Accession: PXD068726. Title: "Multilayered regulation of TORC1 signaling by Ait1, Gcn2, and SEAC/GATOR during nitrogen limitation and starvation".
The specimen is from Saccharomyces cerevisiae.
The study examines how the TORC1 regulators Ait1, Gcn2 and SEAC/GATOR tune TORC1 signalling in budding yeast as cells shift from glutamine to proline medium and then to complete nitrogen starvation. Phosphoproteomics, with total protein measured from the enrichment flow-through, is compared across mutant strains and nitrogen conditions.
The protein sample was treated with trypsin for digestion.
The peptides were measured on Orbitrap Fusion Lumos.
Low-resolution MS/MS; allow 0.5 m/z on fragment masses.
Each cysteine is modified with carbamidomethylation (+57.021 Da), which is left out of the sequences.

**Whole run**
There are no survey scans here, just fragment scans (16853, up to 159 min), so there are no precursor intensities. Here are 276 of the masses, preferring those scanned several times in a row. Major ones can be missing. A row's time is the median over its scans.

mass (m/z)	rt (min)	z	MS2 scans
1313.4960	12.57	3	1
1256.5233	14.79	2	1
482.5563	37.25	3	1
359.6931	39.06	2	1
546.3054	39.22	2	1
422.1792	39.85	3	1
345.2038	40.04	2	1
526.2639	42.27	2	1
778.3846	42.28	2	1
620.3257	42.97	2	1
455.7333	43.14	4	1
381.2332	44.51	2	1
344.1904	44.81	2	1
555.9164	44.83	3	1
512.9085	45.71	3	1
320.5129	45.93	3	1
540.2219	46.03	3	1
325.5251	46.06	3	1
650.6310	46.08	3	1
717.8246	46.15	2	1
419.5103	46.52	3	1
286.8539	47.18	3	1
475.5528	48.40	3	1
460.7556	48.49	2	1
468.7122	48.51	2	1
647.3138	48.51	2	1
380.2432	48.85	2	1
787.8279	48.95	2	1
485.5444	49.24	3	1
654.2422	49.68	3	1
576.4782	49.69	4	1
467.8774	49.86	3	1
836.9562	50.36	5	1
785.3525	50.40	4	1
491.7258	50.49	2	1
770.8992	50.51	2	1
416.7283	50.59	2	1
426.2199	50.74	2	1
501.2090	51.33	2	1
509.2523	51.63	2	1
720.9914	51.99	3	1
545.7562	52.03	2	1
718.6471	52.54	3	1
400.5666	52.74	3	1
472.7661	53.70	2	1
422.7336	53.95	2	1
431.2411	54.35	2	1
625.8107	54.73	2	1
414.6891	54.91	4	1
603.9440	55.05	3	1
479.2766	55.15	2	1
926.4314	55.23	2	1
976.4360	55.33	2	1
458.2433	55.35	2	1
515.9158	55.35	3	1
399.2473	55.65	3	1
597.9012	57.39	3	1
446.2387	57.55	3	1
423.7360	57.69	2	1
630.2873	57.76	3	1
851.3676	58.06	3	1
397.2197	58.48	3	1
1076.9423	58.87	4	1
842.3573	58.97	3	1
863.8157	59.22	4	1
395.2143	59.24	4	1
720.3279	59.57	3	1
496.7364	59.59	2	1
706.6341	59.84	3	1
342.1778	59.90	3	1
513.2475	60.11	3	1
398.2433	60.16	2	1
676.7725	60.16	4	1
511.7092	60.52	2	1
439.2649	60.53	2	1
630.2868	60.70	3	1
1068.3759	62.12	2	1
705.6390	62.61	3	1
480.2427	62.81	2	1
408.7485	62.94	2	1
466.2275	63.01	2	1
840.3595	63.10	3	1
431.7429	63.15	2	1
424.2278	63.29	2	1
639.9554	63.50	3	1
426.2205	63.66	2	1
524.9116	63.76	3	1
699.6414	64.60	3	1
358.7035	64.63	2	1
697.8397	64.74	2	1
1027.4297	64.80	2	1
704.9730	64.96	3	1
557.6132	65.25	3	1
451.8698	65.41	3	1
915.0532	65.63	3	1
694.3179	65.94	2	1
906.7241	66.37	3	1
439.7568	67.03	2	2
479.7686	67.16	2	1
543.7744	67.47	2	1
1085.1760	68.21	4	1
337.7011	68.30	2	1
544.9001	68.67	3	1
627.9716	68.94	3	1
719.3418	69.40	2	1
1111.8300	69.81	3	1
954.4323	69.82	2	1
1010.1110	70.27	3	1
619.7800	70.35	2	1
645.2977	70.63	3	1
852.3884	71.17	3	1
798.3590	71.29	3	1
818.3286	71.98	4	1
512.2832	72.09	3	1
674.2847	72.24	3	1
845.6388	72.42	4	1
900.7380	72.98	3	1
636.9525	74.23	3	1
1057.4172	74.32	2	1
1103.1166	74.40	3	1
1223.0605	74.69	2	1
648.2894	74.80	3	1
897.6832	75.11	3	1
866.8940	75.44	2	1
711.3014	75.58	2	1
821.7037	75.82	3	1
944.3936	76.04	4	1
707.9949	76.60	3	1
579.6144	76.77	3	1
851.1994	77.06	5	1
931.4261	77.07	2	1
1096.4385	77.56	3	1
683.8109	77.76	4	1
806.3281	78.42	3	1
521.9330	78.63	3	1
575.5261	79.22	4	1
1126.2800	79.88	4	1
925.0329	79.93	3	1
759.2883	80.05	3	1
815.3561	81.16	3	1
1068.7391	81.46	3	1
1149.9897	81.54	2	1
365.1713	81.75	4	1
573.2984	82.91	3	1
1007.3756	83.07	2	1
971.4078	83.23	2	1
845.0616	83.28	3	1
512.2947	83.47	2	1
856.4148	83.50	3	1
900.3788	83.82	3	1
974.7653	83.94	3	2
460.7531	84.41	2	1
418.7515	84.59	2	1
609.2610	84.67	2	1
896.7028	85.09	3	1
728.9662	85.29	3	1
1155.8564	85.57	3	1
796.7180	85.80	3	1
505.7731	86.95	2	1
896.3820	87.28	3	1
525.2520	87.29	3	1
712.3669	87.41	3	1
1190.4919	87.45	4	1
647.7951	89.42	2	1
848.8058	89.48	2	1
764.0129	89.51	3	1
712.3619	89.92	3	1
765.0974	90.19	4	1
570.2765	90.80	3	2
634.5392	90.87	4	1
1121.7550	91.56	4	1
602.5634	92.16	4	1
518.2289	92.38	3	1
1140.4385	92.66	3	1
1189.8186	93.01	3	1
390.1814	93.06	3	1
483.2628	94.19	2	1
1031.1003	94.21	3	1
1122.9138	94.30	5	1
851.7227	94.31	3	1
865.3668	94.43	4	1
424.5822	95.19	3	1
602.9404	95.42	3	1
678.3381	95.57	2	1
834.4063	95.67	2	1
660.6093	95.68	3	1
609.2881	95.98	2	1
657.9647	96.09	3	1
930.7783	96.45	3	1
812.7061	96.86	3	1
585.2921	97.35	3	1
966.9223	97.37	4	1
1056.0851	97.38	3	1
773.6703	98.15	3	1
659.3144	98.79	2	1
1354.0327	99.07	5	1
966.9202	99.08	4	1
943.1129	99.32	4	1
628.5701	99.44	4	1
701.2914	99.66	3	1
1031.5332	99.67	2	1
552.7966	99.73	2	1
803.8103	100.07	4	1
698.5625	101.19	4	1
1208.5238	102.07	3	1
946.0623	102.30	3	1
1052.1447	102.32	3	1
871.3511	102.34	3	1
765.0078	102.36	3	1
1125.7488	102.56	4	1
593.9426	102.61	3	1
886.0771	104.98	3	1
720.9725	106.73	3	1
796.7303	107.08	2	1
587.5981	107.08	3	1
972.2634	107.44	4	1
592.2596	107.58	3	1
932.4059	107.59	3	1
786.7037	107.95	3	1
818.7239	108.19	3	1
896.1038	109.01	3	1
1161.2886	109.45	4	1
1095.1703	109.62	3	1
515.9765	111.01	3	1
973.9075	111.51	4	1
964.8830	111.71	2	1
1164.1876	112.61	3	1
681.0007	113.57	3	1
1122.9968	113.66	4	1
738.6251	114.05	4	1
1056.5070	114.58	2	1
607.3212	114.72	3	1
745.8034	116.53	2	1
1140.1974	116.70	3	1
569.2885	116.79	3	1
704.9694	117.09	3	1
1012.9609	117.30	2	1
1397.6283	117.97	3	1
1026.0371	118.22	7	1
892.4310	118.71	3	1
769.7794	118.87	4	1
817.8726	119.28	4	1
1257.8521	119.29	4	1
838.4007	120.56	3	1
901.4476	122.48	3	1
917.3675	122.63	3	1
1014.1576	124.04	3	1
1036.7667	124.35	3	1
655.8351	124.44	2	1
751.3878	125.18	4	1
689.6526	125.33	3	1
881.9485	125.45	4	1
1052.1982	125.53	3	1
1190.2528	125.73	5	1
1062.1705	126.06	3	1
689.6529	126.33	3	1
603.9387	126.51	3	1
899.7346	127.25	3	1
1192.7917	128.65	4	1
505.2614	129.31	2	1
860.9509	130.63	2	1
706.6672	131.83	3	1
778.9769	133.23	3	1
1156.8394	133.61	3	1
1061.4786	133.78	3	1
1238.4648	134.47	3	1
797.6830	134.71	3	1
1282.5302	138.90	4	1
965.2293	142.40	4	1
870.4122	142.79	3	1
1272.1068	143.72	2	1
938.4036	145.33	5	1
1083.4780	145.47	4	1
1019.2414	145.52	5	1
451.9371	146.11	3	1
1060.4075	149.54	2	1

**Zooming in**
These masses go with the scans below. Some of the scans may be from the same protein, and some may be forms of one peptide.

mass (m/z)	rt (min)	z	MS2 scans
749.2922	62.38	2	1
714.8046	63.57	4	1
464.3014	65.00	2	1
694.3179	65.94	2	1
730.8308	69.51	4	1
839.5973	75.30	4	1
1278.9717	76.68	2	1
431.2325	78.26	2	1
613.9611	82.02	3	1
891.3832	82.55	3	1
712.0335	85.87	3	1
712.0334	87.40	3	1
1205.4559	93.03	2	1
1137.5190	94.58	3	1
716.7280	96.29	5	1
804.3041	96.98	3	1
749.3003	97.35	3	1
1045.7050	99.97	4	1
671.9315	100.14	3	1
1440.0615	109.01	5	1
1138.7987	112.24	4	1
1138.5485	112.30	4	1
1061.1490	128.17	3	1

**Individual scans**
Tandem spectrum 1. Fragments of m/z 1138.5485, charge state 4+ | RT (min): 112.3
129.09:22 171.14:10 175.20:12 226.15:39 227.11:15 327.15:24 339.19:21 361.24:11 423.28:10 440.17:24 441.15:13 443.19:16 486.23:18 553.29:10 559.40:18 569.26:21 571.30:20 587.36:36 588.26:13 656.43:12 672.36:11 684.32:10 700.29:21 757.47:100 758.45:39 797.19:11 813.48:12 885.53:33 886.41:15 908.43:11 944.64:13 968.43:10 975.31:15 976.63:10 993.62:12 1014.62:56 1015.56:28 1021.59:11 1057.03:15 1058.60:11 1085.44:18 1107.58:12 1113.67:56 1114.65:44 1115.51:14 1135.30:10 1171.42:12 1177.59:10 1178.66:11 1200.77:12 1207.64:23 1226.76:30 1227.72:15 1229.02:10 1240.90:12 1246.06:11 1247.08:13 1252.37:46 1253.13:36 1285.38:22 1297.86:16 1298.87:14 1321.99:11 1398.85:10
Peptide candidates:
  TPQLFIPESKEIEEDNS[Phospho]DNDKGVDENETAIVEKPSLVGER, 0.50
  TPQLFIPES[Phospho]KEIEEDNSDNDKGVDENETAIVEKPSLVGER, 0.35
Source protein: Transcription factor TFIIIB component B'' (BDP1, P46678)
Labelled peaks, taking the likeliest candidate:
| m/z | ion |
|---|---|
| 175.20 | y1 |
| 361.24 | y3 |
| 757.47 | y7 |
| 885.53 | y8 |
| 1014.62 | y9 |
| 1113.67 | y10 |
| 1226.76 | y11 |
| 1297.86 | y12 |
| 1398.85 | y13 |
| 1021.59 | y19++ |
| 1057.03 | y28+++ |
| 1252.37 | y33+++ |
| 327.15 | b3 |
| 440.17 | b4 |
| 587.36 | b5 |
| 571.30 | b10++ |
| 423.28 | b4-NH3 |
| 569.26 | b5-H2O |
| 908.43 | b8-H2O |
| 171.14 | a2 |
| 559.40 | a5 |
| 588.26 | b5 isotope |
| 758.45 | y7 isotope |
| 886.41 | y8 isotope |
| 1015.56 | y9 isotope |
| 1114.65 | y10 isotope |
| 1227.72 | y11 isotope |
| 1298.87 | y12 isotope |

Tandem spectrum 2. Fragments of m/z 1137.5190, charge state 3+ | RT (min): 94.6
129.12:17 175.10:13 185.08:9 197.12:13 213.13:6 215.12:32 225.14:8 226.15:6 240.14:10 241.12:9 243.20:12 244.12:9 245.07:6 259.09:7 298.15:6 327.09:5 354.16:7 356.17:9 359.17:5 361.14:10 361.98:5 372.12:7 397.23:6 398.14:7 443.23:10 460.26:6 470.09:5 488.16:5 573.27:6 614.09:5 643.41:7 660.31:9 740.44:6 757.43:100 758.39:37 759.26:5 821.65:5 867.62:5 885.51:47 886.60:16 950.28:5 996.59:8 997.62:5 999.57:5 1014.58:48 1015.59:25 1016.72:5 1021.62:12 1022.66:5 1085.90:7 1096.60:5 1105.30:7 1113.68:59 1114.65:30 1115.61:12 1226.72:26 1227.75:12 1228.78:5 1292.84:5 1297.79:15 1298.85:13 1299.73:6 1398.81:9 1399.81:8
Peptide candidates:
  EIEEDNS[Phospho]DNDKGVDENETAIVEKPSLVGER, 0.98
Source protein: Transcription factor TFIIIB component B'' (BDP1, P46678)
Labelled peaks:
| m/z | ion |
|---|---|
| 175.10 | y1 |
| 361.14 | y3 |
| 460.26 | y4 |
| 573.27 | y5 |
| 660.31 | y6 |
| 757.43 | y7 |
| 885.51 | y8 |
| 1014.58 | y9 |
| 1113.68 | y10 |
| 1226.72 | y11 |
| 614.09 | y11++ |
| 1297.79 | y12 |
| 1398.81 | y13 |
| 821.65 | y15++ |
| 1021.62 | y19++ |
| 243.20 | b2 |
| 372.12 | b3 |
| 643.41 | y6-NH3 |
| 740.44 | y7-NH3 |
| 996.59 | y9-H2O |
| 1096.60 | y10-NH3 |
| 225.14 | b2-H2O |
| 354.16 | b3-H2O |
| 215.12 | a2 |
| 443.23 | y4-NH3 or y8++ |
| 758.39 | y7 isotope |
| 886.60 | y8 isotope |
| 1015.59 | y9 isotope |
| 1114.65 | y10 isotope |
| 1227.75 | y11 isotope |
| 1298.85 | y12 isotope |
| 1399.81 | y13 isotope |

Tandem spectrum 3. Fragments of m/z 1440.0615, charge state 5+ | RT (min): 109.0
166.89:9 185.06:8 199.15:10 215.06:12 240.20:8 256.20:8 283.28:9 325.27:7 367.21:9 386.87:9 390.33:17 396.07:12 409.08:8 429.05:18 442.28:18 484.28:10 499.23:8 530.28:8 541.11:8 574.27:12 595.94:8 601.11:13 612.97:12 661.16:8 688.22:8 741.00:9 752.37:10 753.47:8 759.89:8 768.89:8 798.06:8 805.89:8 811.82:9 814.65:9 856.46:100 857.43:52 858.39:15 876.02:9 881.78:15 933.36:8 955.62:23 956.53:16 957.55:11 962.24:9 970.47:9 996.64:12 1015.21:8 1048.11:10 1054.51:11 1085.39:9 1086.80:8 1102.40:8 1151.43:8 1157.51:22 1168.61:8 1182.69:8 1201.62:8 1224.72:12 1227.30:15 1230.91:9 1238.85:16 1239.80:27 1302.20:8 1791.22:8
Peptide candidates: no peptide assigned

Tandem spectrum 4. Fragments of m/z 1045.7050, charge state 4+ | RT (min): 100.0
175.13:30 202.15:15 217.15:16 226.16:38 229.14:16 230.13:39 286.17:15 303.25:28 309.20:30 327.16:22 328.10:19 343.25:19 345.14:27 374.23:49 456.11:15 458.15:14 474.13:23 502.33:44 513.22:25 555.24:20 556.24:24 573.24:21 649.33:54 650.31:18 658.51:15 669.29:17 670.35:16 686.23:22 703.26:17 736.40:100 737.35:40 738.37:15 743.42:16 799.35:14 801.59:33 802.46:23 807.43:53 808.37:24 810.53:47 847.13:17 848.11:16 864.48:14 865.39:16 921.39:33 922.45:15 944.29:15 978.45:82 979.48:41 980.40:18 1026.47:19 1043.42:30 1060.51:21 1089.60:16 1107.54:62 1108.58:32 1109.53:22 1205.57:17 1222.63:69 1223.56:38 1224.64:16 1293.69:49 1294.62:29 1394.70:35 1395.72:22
Peptide candidates:
  DTSNNNNSNVNDEDNDLLTQDNNPQTADEGNASFQAQR, 0.90
Source protein: DNA-binding protein RAP1 (RAP1, P11938)
Labelled peaks:
| m/z | ion |
|---|---|
| 175.13 | y1 |
| 303.25 | y2 |
| 374.23 | y3 |
| 502.33 | y4 |
| 649.33 | y5 |
| 736.40 | y6 |
| 807.43 | y7 |
| 921.39 | y8 |
| 978.45 | y9 |
| 1107.54 | y10 |
| 1222.63 | y11 |
| 1293.69 | y12 |
| 1394.70 | y13 |
| 810.53 | y15++ |
| 217.15 | b2 |
| 1060.51 | b10 |
| 1089.60 | y10-H2O |
| 1205.57 | y11-NH3 |
| 944.29 | b9-NH3 |
| 1043.42 | b10-NH3 |
| 286.17 | b3-H2O or y2-NH3 |
| 650.31 | y5 isotope |
| 737.35 | y6 isotope |
| 808.37 | y7 isotope |
| 922.45 | y8 isotope |
| 979.48 | y9 isotope |
| 1108.58 | y10 isotope |
| 1223.56 | y11 isotope |
| 1294.62 | y12 isotope |
| 1395.72 | y13 isotope |

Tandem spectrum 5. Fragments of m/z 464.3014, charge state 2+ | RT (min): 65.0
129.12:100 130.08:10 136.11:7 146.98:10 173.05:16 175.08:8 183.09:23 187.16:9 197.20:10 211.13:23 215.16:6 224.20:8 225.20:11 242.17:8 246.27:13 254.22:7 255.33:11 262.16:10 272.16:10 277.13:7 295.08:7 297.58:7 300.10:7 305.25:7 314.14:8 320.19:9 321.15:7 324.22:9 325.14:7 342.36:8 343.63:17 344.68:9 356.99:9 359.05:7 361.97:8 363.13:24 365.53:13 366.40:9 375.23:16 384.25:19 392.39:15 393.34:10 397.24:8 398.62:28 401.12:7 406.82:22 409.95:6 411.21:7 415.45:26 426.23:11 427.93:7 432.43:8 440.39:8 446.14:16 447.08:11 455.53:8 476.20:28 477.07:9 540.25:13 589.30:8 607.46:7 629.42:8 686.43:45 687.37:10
Peptide candidates:
  KIPIITDK, 0.99
Source protein: Valine--tRNA ligase, mitochondrial (VAS1, P07806)
Labelled peaks:
| m/z | ion |
|---|---|
| 146.98 | y1 |
| 262.16 | y2 |
| 363.13 | y3 |
| 476.20 | y4 |
| 589.30 | y5 |
| 686.43 | y6 |
| 242.17 | b2 |
| 129.12 | y1-H2O |
| 224.20 | b2-H2O |
| 225.20 | b2-NH3 |
| 455.53 | precursor-H2O++ |
| 477.07 | y4 isotope |
| 687.37 | y6 isotope |

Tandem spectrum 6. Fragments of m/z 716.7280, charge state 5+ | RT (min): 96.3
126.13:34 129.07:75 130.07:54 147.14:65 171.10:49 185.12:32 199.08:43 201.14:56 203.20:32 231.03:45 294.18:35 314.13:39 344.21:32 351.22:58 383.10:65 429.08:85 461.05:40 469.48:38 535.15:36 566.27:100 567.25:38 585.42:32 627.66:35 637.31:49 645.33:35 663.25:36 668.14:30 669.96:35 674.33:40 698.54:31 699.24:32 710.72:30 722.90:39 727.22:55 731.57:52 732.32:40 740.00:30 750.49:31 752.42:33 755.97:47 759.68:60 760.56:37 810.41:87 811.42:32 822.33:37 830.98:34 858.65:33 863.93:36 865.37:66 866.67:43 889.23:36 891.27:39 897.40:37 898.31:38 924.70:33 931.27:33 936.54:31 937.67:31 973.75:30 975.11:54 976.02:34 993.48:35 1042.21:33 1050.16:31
Peptide candidates:
  ES[Phospho]DDLDDVSLNHDERRPSSGEAHQFQALGFK, 0.60
  ESDDLDDVS[Phospho]LNHDERRPSSGEAHQFQALGFK, 0.15
  ESDDLDDVSLNHDERRPSS[Phospho]GEAHQFQALGFK, 0.05
  ESDDLDDVSLNHDERRPS[Phospho]SGEAHQFQALGFK, 0.05
Source protein: GRASP65 homolog protein 1 (GRH1, Q04410)
Labelled peaks, taking the likeliest candidate:
| m/z | ion |
|---|---|
| 147.14 | y1 |
| 294.18 | y2 |
| 351.22 | y3 |
| 535.15 | y5 |
| 663.25 | y6 |
| 810.41 | y7 |
| 199.08 | b2-H3PO4 |
| 314.13 | b3-H3PO4 |
| 811.42 | y7 isotope |

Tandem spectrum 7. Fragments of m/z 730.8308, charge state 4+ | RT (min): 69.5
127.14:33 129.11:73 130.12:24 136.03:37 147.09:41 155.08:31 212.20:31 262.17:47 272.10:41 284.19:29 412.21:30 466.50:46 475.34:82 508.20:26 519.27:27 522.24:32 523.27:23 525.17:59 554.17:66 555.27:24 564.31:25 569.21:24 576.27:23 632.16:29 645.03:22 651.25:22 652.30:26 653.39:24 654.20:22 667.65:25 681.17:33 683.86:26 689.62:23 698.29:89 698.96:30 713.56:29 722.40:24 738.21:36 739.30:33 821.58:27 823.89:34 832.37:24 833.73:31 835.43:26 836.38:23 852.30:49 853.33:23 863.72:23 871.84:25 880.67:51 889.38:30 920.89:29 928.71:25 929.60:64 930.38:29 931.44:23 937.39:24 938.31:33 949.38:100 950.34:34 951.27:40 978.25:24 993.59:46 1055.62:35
Peptide candidates:
  GPEQLKS[Phospho]PEVQRAENNNPNSEMEDK, 0.99
Source protein: Protein SPA2 (SPA2, P23201)
Labelled peaks:
| m/z | ion |
|---|---|
| 147.09 | y1 |
| 262.17 | y2 |
| 522.24 | y4 |
| 651.25 | y5 |
| 738.21 | y6 |
| 852.30 | y7 |
| 949.38 | y8 |
| 938.31 | y16++ |
| 155.08 | b2 |
| 284.19 | b3 |
| 412.21 | b4 |
| 525.17 | b5 |
| 929.60 | b16++ |
| 129.11 | y1-H2O |
| 508.20 | b5-NH3 |
| 722.40 | b7-H3PO4 |
| 880.67 | b16-H3PO4++ |
| 127.14 | a2 |
| 889.38 | a8 |
| 920.89 | b16-NH3++ or b16-H2O++ |
| 853.33 | y7 isotope |
| 950.34 | y8 isotope |

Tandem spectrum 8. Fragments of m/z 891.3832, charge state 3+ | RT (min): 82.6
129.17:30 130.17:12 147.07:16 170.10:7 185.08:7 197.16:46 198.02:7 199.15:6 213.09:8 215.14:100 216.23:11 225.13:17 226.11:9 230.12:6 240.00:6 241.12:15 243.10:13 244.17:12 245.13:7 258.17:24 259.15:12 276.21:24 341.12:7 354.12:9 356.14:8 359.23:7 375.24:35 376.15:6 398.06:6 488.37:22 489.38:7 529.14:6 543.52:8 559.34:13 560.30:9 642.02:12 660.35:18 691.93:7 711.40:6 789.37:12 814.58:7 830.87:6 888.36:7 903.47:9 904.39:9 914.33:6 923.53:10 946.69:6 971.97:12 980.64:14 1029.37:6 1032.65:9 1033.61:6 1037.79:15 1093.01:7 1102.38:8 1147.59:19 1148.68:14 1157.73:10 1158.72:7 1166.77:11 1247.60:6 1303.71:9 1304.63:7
Against scan 2, this peptide measures about 738.41 Da lighter. Recurring here: scan 2's b2. Moved by the same mass: scan 2's y8 to 147.07 (y1 here), y9 to 276.21 (y2 here), y10 to 375.24 (y3 here), y11 to 488.37 (y4 here), y12 to 559.34 (y5 here).
Peptide candidates:
  EIEEDNS[Phospho]DNDKGVDENETAIVEK, 0.99
Source protein: Transcription factor TFIIIB component B'' (BDP1, P46678)
Labelled peaks:
| m/z | ion |
|---|---|
| 147.07 | y1 |
| 276.21 | y2 |
| 375.24 | y3 |
| 488.37 | y4 |
| 559.34 | y5 |
| 660.35 | y6 |
| 789.37 | y7 |
| 903.47 | y8 |
| 1032.65 | y9 |
| 1147.59 | y10 |
| 1303.71 | y12 |
| 830.87 | y15++ |
| 888.36 | y16++ |
| 971.97 | y17++ |
| 243.10 | b2 |
| 1093.01 | b19++ |
| 129.17 | y1-H2O |
| 258.17 | y2-H2O |
| 1166.77 | y21-H3PO4++ |
| 225.13 | b2-H2O |
| 354.12 | b3-H2O |
| 914.33 | b8-H3PO4 |
| 215.14 | a2 |
| 376.15 | y3 isotope |
| 489.38 | y4 isotope |
| 1033.61 | y9 isotope |
| 1148.68 | y10 isotope |
| 1304.63 | y12 isotope |

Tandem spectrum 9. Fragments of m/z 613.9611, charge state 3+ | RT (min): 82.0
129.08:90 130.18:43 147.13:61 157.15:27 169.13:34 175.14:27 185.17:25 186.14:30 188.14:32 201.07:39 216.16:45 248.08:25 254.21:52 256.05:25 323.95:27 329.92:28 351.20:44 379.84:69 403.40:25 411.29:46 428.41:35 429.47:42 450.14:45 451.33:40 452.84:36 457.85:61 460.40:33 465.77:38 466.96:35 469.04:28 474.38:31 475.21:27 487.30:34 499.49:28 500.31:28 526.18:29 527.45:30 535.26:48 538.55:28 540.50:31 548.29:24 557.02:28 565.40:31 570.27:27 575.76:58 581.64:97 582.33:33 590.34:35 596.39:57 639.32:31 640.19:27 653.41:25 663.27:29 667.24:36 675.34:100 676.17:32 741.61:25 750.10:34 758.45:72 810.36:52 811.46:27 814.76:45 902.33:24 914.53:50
Peptide candidates:
  RPS[Phospho]SGEAHQFQALGFK, 0.55
  RPSS[Phospho]GEAHQFQALGFK, 0.45
Source protein: GRASP65 homolog protein 1 (GRH1, Q04410)
Labelled peaks, taking the likeliest candidate:
| m/z | ion |
|---|---|
| 147.13 | y1 |
| 351.20 | y3 |
| 535.26 | y5 |
| 663.27 | y6 |
| 810.36 | y7 |
| 538.55 | y9++ |
| 254.21 | b2 |
| 902.33 | b8 |
| 653.41 | b11++ |
| 548.29 | b5-NH3 |
| 540.50 | b10-H3PO4++ |
| 129.08 | a1 or y1-H2O |
| 667.24 | y12++ or b7-H3PO4 |
| 581.64 | precursor-H3PO4+++ |
| 811.46 | y7 isotope |

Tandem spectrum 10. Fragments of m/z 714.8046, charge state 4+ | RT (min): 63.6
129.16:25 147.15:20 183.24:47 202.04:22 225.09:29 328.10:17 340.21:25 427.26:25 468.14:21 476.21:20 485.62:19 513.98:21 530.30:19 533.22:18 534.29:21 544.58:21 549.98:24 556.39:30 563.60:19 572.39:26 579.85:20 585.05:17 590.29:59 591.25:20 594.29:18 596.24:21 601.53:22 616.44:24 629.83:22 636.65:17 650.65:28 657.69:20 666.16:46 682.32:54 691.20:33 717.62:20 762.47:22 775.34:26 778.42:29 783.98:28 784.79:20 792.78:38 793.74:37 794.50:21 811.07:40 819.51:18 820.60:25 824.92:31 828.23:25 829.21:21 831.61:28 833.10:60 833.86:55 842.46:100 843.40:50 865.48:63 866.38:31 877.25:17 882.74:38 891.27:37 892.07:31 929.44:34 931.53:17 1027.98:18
Peptide candidates:
  HSDSYS[Phospho]DNETNHTNVPISSTGGTNNK, 0.60
  HSDS[Phospho]YSDNETNHTNVPISSTGGTNNK, 0.25
  HSDSY[Phospho]SDNETNHTNVPISSTGGTNNK, 0.05
Source protein: Transposon Ty1-GR3 Gag-Pol polyprotein (TY1B-GR3, Q12316) (or a close relative)
Labelled peaks, taking the likeliest candidate:
| m/z | ion |
|---|---|
| 147.15 | y1 |
| 476.21 | y4 |
| 533.22 | y5 |
| 590.29 | y6 |
| 691.20 | y7 |
| 778.42 | y8 |
| 865.48 | y9 |
| 811.07 | y22+++ |
| 225.09 | b2 |
| 340.21 | b3 |
| 427.26 | b4 |
| 891.27 | b15++ |
| 129.16 | y1-H2O |
| 792.78 | b14-H3PO4++ |
| 591.25 | y6 isotope |
| 866.38 | y9 isotope |

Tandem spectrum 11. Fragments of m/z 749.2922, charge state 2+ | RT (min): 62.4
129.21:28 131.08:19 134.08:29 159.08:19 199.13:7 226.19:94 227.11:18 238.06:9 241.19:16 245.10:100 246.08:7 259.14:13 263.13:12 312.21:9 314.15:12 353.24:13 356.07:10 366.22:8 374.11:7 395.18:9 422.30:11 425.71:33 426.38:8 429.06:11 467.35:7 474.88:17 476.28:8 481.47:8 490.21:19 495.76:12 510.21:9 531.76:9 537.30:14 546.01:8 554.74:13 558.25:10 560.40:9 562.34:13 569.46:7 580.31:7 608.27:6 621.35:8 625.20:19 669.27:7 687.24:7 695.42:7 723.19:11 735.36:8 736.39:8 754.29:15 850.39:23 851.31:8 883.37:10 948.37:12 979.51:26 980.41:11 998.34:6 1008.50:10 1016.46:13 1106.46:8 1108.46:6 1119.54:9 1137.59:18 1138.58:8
Peptide candidates:
  GTPKPVDT[Phospho]DDEED, 0.99
Source protein: [NU+] prion formation protein 1 (NEW1, Q08972)
Labelled peaks:
| m/z | ion |
|---|---|
| 134.08 | y1 |
| 263.13 | y2 |
| 159.08 | b2 |
| 481.47 | b5 |
| 580.31 | b6 |
| 695.42 | b7 |
| 1106.46 | b10 |
| 374.11 | y3-H2O |
| 1016.46 | y9-H3PO4 |
| 621.35 | y11-H3PO4++ |
| 238.06 | b3-H2O |
| 366.22 | b4-H2O |
| 562.34 | b6-H2O |
| 1008.50 | b10-H3PO4 |
| 1137.59 | b11-H3PO4 |
| 569.46 | b11-H3PO4++ |
| 131.08 | a2 |
| 245.10 | y2-H2O or y4-H2O++ |
| 1138.58 | b11-H3PO4 isotope |

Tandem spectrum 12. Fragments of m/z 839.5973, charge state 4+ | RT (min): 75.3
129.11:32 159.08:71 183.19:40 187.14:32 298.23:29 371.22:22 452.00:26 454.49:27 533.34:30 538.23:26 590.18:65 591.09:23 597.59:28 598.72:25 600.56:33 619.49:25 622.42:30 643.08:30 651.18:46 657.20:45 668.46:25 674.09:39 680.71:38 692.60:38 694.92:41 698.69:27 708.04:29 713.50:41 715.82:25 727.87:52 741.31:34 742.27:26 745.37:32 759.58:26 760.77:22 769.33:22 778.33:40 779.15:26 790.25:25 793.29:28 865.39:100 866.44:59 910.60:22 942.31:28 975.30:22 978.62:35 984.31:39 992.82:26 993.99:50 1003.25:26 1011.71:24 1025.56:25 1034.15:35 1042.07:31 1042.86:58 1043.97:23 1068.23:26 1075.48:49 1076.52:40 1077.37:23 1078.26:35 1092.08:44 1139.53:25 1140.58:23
Peptide candidates:
  DFRHSDS[Phospho]YS[Phospho]DNETNHTNVPISSTGGTNNK isolated at M+1, 0.15
  DFRHS[Phospho]DS[Phospho]YSDNETNHTNVPISSTGGTNNK isolated at M+1, 0.10
  DFRHSDS[Phospho]Y[Phospho]SDNETNHTNVPISSTGGTNNK isolated at M+1, 0.10
  DFRHSDS[Phospho]YSDNET[Phospho]NHTNVPISSTGGTNNK isolated at M+1, 0.10
  anything else, 0.55
Source protein: Transposon Ty1-GR3 Gag-Pol polyprotein (TY1B-GR3, Q12316) (or a close relative), if the peptide is right
Labelled peaks, taking the likeliest candidate:
| m/z | ion |
|---|---|
| 533.34 | y5 |
| 590.18 | y6 |
| 778.33 | y8 |
| 865.39 | y9 |
| 1075.48 | y11 |
| 992.82 | y19++ |
| 1034.15 | b16++ |
| 129.11 | y1-H2O |
| 741.31 | b6-NH3 |
| 1042.07 | b17-H3PO4++ |
| 538.23 | b4-H2O or y11++ |
| 727.87 | b17+++ or b18-H3PO4+++ |
| 591.09 | y6 isotope |
| 866.44 | y9 isotope |
| 1076.52 | y11 isotope |

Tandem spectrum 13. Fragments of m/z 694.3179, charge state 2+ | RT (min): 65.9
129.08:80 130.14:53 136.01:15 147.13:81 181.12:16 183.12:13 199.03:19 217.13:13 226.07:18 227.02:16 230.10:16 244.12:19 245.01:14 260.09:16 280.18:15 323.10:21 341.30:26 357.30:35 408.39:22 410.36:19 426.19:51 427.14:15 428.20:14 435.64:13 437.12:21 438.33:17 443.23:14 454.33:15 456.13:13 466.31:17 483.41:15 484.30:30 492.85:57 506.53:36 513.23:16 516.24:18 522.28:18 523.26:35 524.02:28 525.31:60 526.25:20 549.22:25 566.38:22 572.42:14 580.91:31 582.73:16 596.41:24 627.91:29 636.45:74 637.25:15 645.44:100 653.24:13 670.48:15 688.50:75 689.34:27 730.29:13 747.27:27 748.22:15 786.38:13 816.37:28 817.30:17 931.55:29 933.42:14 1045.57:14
Peptide candidates:
  EDNDKYVS[Phospho]PIK, 0.99
Source protein: Protein SPA2 (SPA2, P23201)
Labelled peaks:
| m/z | ion |
|---|---|
| 147.13 | y1 |
| 260.09 | y2 |
| 357.30 | y3 |
| 786.38 | y6 |
| 129.08 | y1-H2O |
| 426.19 | y4-H3PO4 |
| 525.31 | y5-H3PO4 |
| 688.50 | y6-H3PO4 |
| 816.37 | y7-H3PO4 |
| 931.55 | y8-H3PO4 |
| 1045.57 | y9-H3PO4 |
| 523.26 | y9-H3PO4++ |
| 580.91 | y10-H3PO4++ |
| 456.13 | b4-H2O |
| 747.27 | b6-H2O |
| 933.42 | b8-H3PO4 |
| 217.13 | a2 |
| 572.42 | y9++ or b10-H3PO4++ |
| 645.44 | precursor-H3PO4++ |
| 136.01 | imm(Y) |
| 427.14 | y4-H3PO4 isotope |
| 526.25 | y5-H3PO4 isotope |
| 689.34 | y6-H3PO4 isotope |
| 748.22 | b6-H2O isotope |
| 817.30 | y7-H3PO4 isotope |

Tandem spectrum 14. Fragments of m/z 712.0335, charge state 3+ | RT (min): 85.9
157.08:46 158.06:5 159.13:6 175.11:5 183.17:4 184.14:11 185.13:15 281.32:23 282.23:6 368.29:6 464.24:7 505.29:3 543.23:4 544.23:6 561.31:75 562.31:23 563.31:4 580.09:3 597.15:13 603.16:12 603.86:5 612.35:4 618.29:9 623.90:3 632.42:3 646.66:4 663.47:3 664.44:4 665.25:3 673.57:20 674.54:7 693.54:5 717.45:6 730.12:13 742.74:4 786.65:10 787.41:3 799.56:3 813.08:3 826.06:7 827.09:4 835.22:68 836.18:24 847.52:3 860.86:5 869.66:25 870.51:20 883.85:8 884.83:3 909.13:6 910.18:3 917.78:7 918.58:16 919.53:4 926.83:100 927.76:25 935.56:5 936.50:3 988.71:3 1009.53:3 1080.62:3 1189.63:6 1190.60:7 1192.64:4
Peptide candidates:
  AINS[Phospho]PIIRPSSSNGVPTTSR, 0.99
Source protein: Protein SPA2 (SPA2, P23201)
Labelled peaks:
| m/z | ion |
|---|---|
| 175.11 | y1 |
| 464.24 | y4 |
| 561.31 | y5 |
| 717.45 | y7 |
| 1189.63 | y12 |
| 673.57 | y13++ |
| 730.12 | y14++ |
| 786.65 | y15++ |
| 835.22 | y16++ |
| 185.13 | b2 |
| 543.23 | y5-H2O |
| 544.23 | y5-NH3 |
| 869.66 | y17-H3PO4++ |
| 926.83 | y18-H3PO4++ |
| 618.29 | y18-H3PO4+++ |
| 368.29 | b4-H3PO4 |
| 847.52 | b8-H3PO4 |
| 603.16 | b12-H3PO4++ |
| 157.08 | a2 or y1-H2O |
| 281.32 | y5++ or b3-H2O |
| 918.58 | y9 or y17++ |
| 562.31 | y5 isotope |

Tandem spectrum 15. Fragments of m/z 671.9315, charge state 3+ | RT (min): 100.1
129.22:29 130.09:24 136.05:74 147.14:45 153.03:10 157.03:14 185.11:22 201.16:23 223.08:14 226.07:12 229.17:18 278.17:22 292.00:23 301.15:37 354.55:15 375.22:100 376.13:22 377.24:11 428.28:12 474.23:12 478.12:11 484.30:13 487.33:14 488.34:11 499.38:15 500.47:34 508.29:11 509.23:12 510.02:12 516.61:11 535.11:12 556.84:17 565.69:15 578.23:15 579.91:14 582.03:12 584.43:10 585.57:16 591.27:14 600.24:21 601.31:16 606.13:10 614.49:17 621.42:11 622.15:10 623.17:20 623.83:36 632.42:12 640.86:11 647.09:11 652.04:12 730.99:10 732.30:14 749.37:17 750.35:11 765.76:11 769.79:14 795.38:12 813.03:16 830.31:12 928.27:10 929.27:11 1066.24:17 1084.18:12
Peptide candidates:
  HYS[Phospho]DDDDSSYQFVPMK, 0.98
Source protein: Protein SPA2 (SPA2, P23201)
Labelled peaks:
| m/z | ion |
|---|---|
| 147.14 | y1 |
| 278.17 | y2 |
| 375.22 | y3 |
| 474.23 | y4 |
| 621.42 | y5 |
| 749.37 | y6 |
| 500.47 | y8++ |
| 301.15 | b2 |
| 928.27 | b7 |
| 508.29 | b8++ |
| 600.24 | b5-H3PO4 |
| 830.31 | b7-H3PO4 |
| 584.43 | b10-H3PO4++ |
| 136.05 | imm(Y) |
| 376.13 | y3 isotope |

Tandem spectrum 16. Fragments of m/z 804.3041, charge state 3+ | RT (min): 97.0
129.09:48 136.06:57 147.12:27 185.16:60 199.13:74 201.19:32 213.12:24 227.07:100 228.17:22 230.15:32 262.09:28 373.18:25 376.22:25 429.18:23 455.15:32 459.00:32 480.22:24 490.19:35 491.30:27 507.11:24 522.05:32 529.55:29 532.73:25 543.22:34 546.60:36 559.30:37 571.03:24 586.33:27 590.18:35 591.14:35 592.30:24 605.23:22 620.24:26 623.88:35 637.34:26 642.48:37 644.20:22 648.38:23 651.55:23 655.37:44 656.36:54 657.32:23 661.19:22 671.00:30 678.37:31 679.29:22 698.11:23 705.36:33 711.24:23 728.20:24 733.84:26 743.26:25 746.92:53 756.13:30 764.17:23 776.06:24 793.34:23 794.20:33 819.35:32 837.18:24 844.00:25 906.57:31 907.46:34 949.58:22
Peptide candidates:
  LLS[Phospho]DDEYEDDNNNDSTNNDK isolated at M+1, 0.40
  LLSDDEY[Phospho]EDDNNNDSTNNDK isolated at M+1, 0.20
  LLSDDEY[Phospho]EDDNN[Deamidated]NDSTNNDK, 0.15
  LLSDDEY[Phospho]EDDN[Deamidated]NNDSTNNDK, 0.15
Source protein: RNA polymerase II transcriptional coactivator SUB1 (SUB1, P54000)
Labelled peaks, taking the likeliest candidate:
| m/z | ion |
|---|---|
| 147.12 | y1 |
| 262.09 | y2 |
| 376.22 | y3 |
| 490.19 | y4 |
| 678.37 | y6 |
| 793.34 | y7 |
| 907.46 | y8 |
| 227.07 | b2 |
| 129.09 | y1-H2O |
| 661.19 | y6-NH3 |
| 743.26 | b12-H2O++ |
| 199.13 | a2 |
| 136.06 | imm(Y) |

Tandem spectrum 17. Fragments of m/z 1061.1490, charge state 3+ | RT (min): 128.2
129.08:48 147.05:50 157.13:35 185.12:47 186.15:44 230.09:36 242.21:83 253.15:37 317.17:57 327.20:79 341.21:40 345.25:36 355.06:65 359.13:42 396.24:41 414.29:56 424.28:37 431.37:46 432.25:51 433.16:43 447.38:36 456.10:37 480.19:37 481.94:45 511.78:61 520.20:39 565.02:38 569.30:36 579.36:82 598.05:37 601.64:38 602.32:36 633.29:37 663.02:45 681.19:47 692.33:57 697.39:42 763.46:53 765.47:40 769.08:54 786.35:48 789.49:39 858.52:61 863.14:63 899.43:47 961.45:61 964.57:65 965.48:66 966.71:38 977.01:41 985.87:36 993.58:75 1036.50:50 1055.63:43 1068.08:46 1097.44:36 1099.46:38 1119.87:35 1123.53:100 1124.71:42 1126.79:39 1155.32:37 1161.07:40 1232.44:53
Peptide candidates:
  SDNGGGNLSNSNNNNGGMPSGLSASDAIFDLGK, 0.90
Source protein: RNA polymerase II transcriptional coactivator SUB1 (SUB1, P54000)
Labelled peaks:
| m/z | ion |
|---|---|
| 147.05 | y1 |
| 317.17 | y3 |
| 432.25 | y4 |
| 579.36 | y5 |
| 692.33 | y6 |
| 763.46 | y7 |
| 965.48 | y9 |
| 1036.50 | y10 |
| 1123.53 | y11 |
| 129.08 | y1-H2O |
| 1124.71 | y11 isotope |

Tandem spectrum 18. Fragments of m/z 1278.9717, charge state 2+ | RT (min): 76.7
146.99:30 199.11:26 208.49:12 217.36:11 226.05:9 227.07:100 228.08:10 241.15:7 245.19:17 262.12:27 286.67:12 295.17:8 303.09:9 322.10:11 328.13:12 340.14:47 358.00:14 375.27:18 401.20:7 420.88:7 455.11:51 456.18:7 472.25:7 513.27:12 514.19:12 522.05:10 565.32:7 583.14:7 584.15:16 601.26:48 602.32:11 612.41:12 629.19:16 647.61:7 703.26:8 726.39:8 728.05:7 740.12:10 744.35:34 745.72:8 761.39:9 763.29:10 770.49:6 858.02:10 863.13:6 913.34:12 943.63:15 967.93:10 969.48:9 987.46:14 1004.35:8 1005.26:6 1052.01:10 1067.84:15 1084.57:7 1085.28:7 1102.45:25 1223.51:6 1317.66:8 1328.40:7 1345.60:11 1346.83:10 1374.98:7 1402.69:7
Peptide candidates:
  ERNNDDNEDNEGS[Phospho]EEEPEIDQ, 0.99
Source protein: Transcription factor TFIIIB component B'' (BDP1, P46678)
Labelled peaks:
| m/z | ion |
|---|---|
| 146.99 | y1 |
| 262.12 | y2 |
| 375.27 | y3 |
| 601.26 | y5 |
| 629.19 | b5 |
| 744.35 | b6 |
| 987.46 | b8 |
| 1102.45 | b9 |
| 1345.60 | b11 |
| 1402.69 | b12 |
| 245.19 | y2-NH3 |
| 583.14 | y5-H2O |
| 584.15 | y5-NH3 |
| 612.41 | b5-NH3 |
| 726.39 | b6-H2O |
| 969.48 | b8-H2O |
| 1084.57 | b9-H2O |
| 1085.28 | b9-NH3 |
| 1328.40 | b11-NH3 |
| 1317.66 | a11 |
| 602.32 | y5 isotope |

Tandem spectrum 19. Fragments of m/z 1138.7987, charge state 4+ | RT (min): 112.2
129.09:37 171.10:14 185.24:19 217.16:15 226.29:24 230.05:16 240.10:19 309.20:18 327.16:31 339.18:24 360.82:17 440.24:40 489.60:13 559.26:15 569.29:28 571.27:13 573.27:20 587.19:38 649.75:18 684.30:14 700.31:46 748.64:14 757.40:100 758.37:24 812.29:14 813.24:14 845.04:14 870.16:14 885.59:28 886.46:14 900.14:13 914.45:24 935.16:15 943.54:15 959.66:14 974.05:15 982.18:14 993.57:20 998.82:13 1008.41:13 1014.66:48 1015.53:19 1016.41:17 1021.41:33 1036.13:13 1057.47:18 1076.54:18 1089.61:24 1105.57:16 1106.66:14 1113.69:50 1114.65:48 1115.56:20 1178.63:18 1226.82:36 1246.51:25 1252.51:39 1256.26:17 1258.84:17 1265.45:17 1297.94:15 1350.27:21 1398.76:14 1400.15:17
Peptide candidates:
  TPQLFIPES[Phospho]KEIEEDNSDNDKGVDENETAIVEKPSLVGER isolated at M+1, 0.50
  TPQLFIPESKEIEEDNS[Phospho]DNDKGVDENETAIVEKPSLVGER isolated at M+1, 0.45
Source protein: Transcription factor TFIIIB component B'' (BDP1, P46678)
Labelled peaks, taking the likeliest candidate:
| m/z | ion |
|---|---|
| 573.27 | y5 |
| 757.40 | y7 |
| 885.59 | y8 |
| 1014.66 | y9 |
| 1113.69 | y10 |
| 1226.82 | y11 |
| 1398.76 | y13 |
| 943.54 | y17++ |
| 1021.41 | y19++ |
| 327.16 | b3 |
| 440.24 | b4 |
| 587.19 | b5 |
| 700.31 | b6 |
| 309.20 | b3-H2O |
| 569.29 | b5-H2O |
| 870.16 | b15-H3PO4++ |
| 171.10 | a2 |
| 1252.51 | y33+++ or b11-H3PO4 |
| 1297.94 | y12 or b34+++ |
| 758.37 | y7 isotope |
| 886.46 | y8 isotope |
| 1015.53 | y9 isotope |

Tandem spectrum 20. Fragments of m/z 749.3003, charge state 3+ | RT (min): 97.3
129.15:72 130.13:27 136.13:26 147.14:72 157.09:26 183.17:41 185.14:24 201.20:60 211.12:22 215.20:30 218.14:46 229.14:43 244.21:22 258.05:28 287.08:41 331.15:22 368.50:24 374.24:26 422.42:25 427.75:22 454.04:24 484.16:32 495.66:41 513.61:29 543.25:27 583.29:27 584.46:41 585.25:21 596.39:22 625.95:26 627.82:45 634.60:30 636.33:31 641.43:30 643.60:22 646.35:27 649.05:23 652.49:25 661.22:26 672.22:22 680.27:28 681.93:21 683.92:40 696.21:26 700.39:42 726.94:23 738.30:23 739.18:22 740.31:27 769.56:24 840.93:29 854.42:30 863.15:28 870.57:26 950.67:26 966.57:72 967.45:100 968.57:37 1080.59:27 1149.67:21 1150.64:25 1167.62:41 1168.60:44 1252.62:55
Peptide candidates:
  KASGGSGGSEMDTLNATS[Phospho]NS[Phospho]SK, 0.30
  KASGGSGGSEMDTLNATS[Phospho]NSS[Phospho]K, 0.25
  KASGGSGGSEMDTLNATSNS[Phospho]S[Phospho]K, 0.20
  anything else, 0.25
Source protein: E3 ubiquitin-protein ligase MAG2 (MAG2, Q06436), if the peptide is right
Labelled peaks, taking the likeliest candidate:
| m/z | ion |
|---|---|
| 147.14 | y1 |
| 854.42 | y7 |
| 427.75 | y7++ |
| 287.08 | b3 |
| 583.29 | b13++ |
| 129.15 | y1-H2O |
| 183.17 | b2-NH3 |
| 201.20 | b5++ or y3++ |

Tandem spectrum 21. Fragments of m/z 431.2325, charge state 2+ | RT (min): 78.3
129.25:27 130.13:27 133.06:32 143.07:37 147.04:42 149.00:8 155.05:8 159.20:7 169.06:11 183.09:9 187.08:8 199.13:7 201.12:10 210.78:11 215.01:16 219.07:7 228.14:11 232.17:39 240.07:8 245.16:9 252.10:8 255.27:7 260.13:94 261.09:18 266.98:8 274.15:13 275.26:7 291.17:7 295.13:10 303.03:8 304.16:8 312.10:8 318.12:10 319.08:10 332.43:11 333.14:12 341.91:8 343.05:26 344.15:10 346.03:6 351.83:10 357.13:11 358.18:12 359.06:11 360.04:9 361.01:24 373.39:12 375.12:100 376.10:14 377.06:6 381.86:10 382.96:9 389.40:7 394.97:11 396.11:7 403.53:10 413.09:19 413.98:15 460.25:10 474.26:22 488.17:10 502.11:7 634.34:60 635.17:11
Peptide candidates:
  KMVENLQ, 0.45
  anything else, 0.55
Source protein: Trafficking protein particle complex subunit 23 (TRS23, Q03784), if the peptide is right
Labelled peaks:
| m/z | ion |
|---|---|
| 147.04 | y1 |
| 488.17 | b4 |
| 357.13 | y3-NH3 |
| 232.17 | a2 |
| 260.13 | y2 or b2 |

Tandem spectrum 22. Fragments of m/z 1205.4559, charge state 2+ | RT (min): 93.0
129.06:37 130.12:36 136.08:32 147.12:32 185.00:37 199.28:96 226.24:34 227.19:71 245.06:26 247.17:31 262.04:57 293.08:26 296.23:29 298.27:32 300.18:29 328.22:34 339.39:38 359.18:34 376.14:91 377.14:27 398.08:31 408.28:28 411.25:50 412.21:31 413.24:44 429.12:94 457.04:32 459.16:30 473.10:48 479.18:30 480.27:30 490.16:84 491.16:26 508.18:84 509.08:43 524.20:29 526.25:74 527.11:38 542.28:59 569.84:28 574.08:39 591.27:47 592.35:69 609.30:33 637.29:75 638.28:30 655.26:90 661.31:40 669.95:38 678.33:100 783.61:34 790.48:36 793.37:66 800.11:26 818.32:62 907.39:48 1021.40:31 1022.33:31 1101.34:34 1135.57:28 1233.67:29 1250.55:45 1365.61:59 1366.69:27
Peptide candidates:
  LLS[Phospho]DDEYEDDNNNDSTNNDK, 0.99
Source protein: RNA polymerase II transcriptional coactivator SUB1 (SUB1, P54000)
Labelled peaks:
| m/z | ion |
|---|---|
| 147.12 | y1 |
| 262.04 | y2 |
| 490.16 | y4 |
| 591.27 | y5 |
| 678.33 | y6 |
| 793.37 | y7 |
| 907.39 | y8 |
| 1021.40 | y9 |
| 1135.57 | y10 |
| 1250.55 | y11 |
| 1365.61 | y12 |
| 227.19 | b2 |
| 245.06 | y2-NH3 |
| 296.23 | b3-H3PO4 |
| 411.25 | b4-H3PO4 |
| 526.25 | b5-H3PO4 |
| 655.26 | b6-H3PO4 |
| 818.32 | b7-H3PO4 |
| 199.28 | a2 |
| 376.14 | y3 or b3-H2O |
| 136.08 | imm(Y) |
| 1366.69 | y12 isotope |

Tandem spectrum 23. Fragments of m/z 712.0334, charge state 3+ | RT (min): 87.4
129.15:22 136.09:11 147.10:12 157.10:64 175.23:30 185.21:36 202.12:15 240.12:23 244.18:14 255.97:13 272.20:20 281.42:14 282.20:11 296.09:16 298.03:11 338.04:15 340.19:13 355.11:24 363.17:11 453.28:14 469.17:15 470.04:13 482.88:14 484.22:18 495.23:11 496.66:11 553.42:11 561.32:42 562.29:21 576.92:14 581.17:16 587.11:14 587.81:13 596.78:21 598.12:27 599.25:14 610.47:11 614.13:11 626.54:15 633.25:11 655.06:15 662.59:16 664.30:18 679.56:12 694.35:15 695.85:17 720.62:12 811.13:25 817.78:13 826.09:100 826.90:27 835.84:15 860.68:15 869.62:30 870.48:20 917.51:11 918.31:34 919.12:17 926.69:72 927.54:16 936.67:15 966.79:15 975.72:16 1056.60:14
Peptide candidates:
  AINSPIIRPSS[Phospho]SNGVPTTSR, 0.35
  AINSPIIRPSSS[Phospho]NGVPTTSR, 0.30
  AINSPIIRPS[Phospho]SSNGVPTTSR, 0.25
Source protein: Protein SPA2 (SPA2, P23201)
Labelled peaks, taking the likeliest candidate:
| m/z | ion |
|---|---|
| 175.23 | y1 |
| 363.17 | y3 |
| 561.32 | y5 |
| 587.11 | y11++ |
| 975.72 | y18++ |
| 185.21 | b2 |
| 835.84 | b16++ |
| 244.18 | y2-H2O |
| 869.62 | y17-H3PO4++ |
| 926.69 | y18-H3PO4++ |
| 157.10 | a2 or y1-H2O |
| 281.42 | y5++ or b3-H2O |
| 826.09 | y16-H3PO4++ or y15++ |
| 918.31 | y9 or y17++ |
| 679.56 | precursor-H3PO4+++ |
| 562.29 | y5 isotope |

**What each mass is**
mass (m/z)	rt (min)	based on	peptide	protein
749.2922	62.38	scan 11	GTPKPVDT[Phospho]DDEED	NEW1
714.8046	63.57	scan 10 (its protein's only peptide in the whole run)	HSDSYS[Phospho]DNETNHTNVPISSTGGTNNK (site uncertain)	TY1B-GR3 (or a close relative) (rests on one peptide)
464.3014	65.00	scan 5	KIPIITDK	VAS1
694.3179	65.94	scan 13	EDNDKYVS[Phospho]PIK	SPA2
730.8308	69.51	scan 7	GPEQLKS[Phospho]PEVQRAENNNPNSEMEDK	SPA2
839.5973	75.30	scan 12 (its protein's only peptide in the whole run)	DFRHSDS[Phospho]YS[Phospho]DNETNHTNVPISSTGGTNNK isolated at M+1 (only a guess)	TY1B-GR3 (or a close relative), if the peptide is right (rests on one peptide)
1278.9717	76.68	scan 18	ERNNDDNEDNEGS[Phospho]EEEPEIDQ	BDP1
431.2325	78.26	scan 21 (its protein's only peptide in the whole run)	KMVENLQ (only a guess)	TRS23, if the peptide is right (rests on one peptide)
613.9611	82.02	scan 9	RPS[Phospho]SGEAHQFQALGFK (site uncertain)	GRH1
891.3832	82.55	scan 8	EIEEDNS[Phospho]DNDKGVDENETAIVEK	BDP1
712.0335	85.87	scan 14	AINS[Phospho]PIIRPSSSNGVPTTSR	SPA2
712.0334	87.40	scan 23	AINSPIIRPSS[Phospho]SNGVPTTSR (site uncertain)	SPA2
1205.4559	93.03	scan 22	LLS[Phospho]DDEYEDDNNNDSTNNDK	SUB1
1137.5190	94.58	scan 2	EIEEDNS[Phospho]DNDKGVDENETAIVEKPSLVGER	BDP1
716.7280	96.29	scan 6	ES[Phospho]DDLDDVSLNHDERRPSSGEAHQFQALGFK (site uncertain)	GRH1
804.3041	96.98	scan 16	LLS[Phospho]DDEYEDDNNNDSTNNDK isolated at M+1 (modification uncertain)	SUB1
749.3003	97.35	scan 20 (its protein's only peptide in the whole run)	KASGGSGGSEMDTLNATS[Phospho]NS[Phospho]SK (only a guess)	MAG2, if the peptide is right (rests on one peptide)
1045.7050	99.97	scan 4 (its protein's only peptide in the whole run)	DTSNNNNSNVNDEDNDLLTQDNNPQTADEGNASFQAQR	RAP1 (rests on one peptide)
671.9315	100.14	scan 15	HYS[Phospho]DDDDSSYQFVPMK	SPA2
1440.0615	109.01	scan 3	unknown	-
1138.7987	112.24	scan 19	TPQLFIPES[Phospho]KEIEEDNSDNDKGVDENETAIVEKPSLVGER isolated at M+1 (site uncertain)	BDP1
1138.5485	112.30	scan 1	TPQLFIPESKEIEEDNS[Phospho]DNDKGVDENETAIVEKPSLVGER (site uncertain)	BDP1
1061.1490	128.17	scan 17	SDNGGGNLSNSNNNNGGMPSGLSASDAIFDLGK	SUB1

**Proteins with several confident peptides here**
- Scans 1, 2, 8, 18 and 19: 4 peptides of Transcription factor TFIIIB component B'' (BDP1, P46678). These scans cover residues 33-72 and 574-594 of its 594 residues.
- Scans 6 and 9: 2 peptides of GRASP65 homolog protein 1 (GRH1, Q04410). These scans cover residues 147-177 of its 372 residues.
- Scans 7, 13, 14, 15 and 23: 4 peptides of Protein SPA2 (SPA2, P23201). These scans cover residues 268-292, 596-615, 639-649 and 1261-1276 of its 1466 residues.
- Scans 16, 17 and 22: 2 peptides of RNA polymerase II transcriptional coactivator SUB1 (SUB1, P54000). These scans cover residues 13-45 and 117-136 of its 292 residues.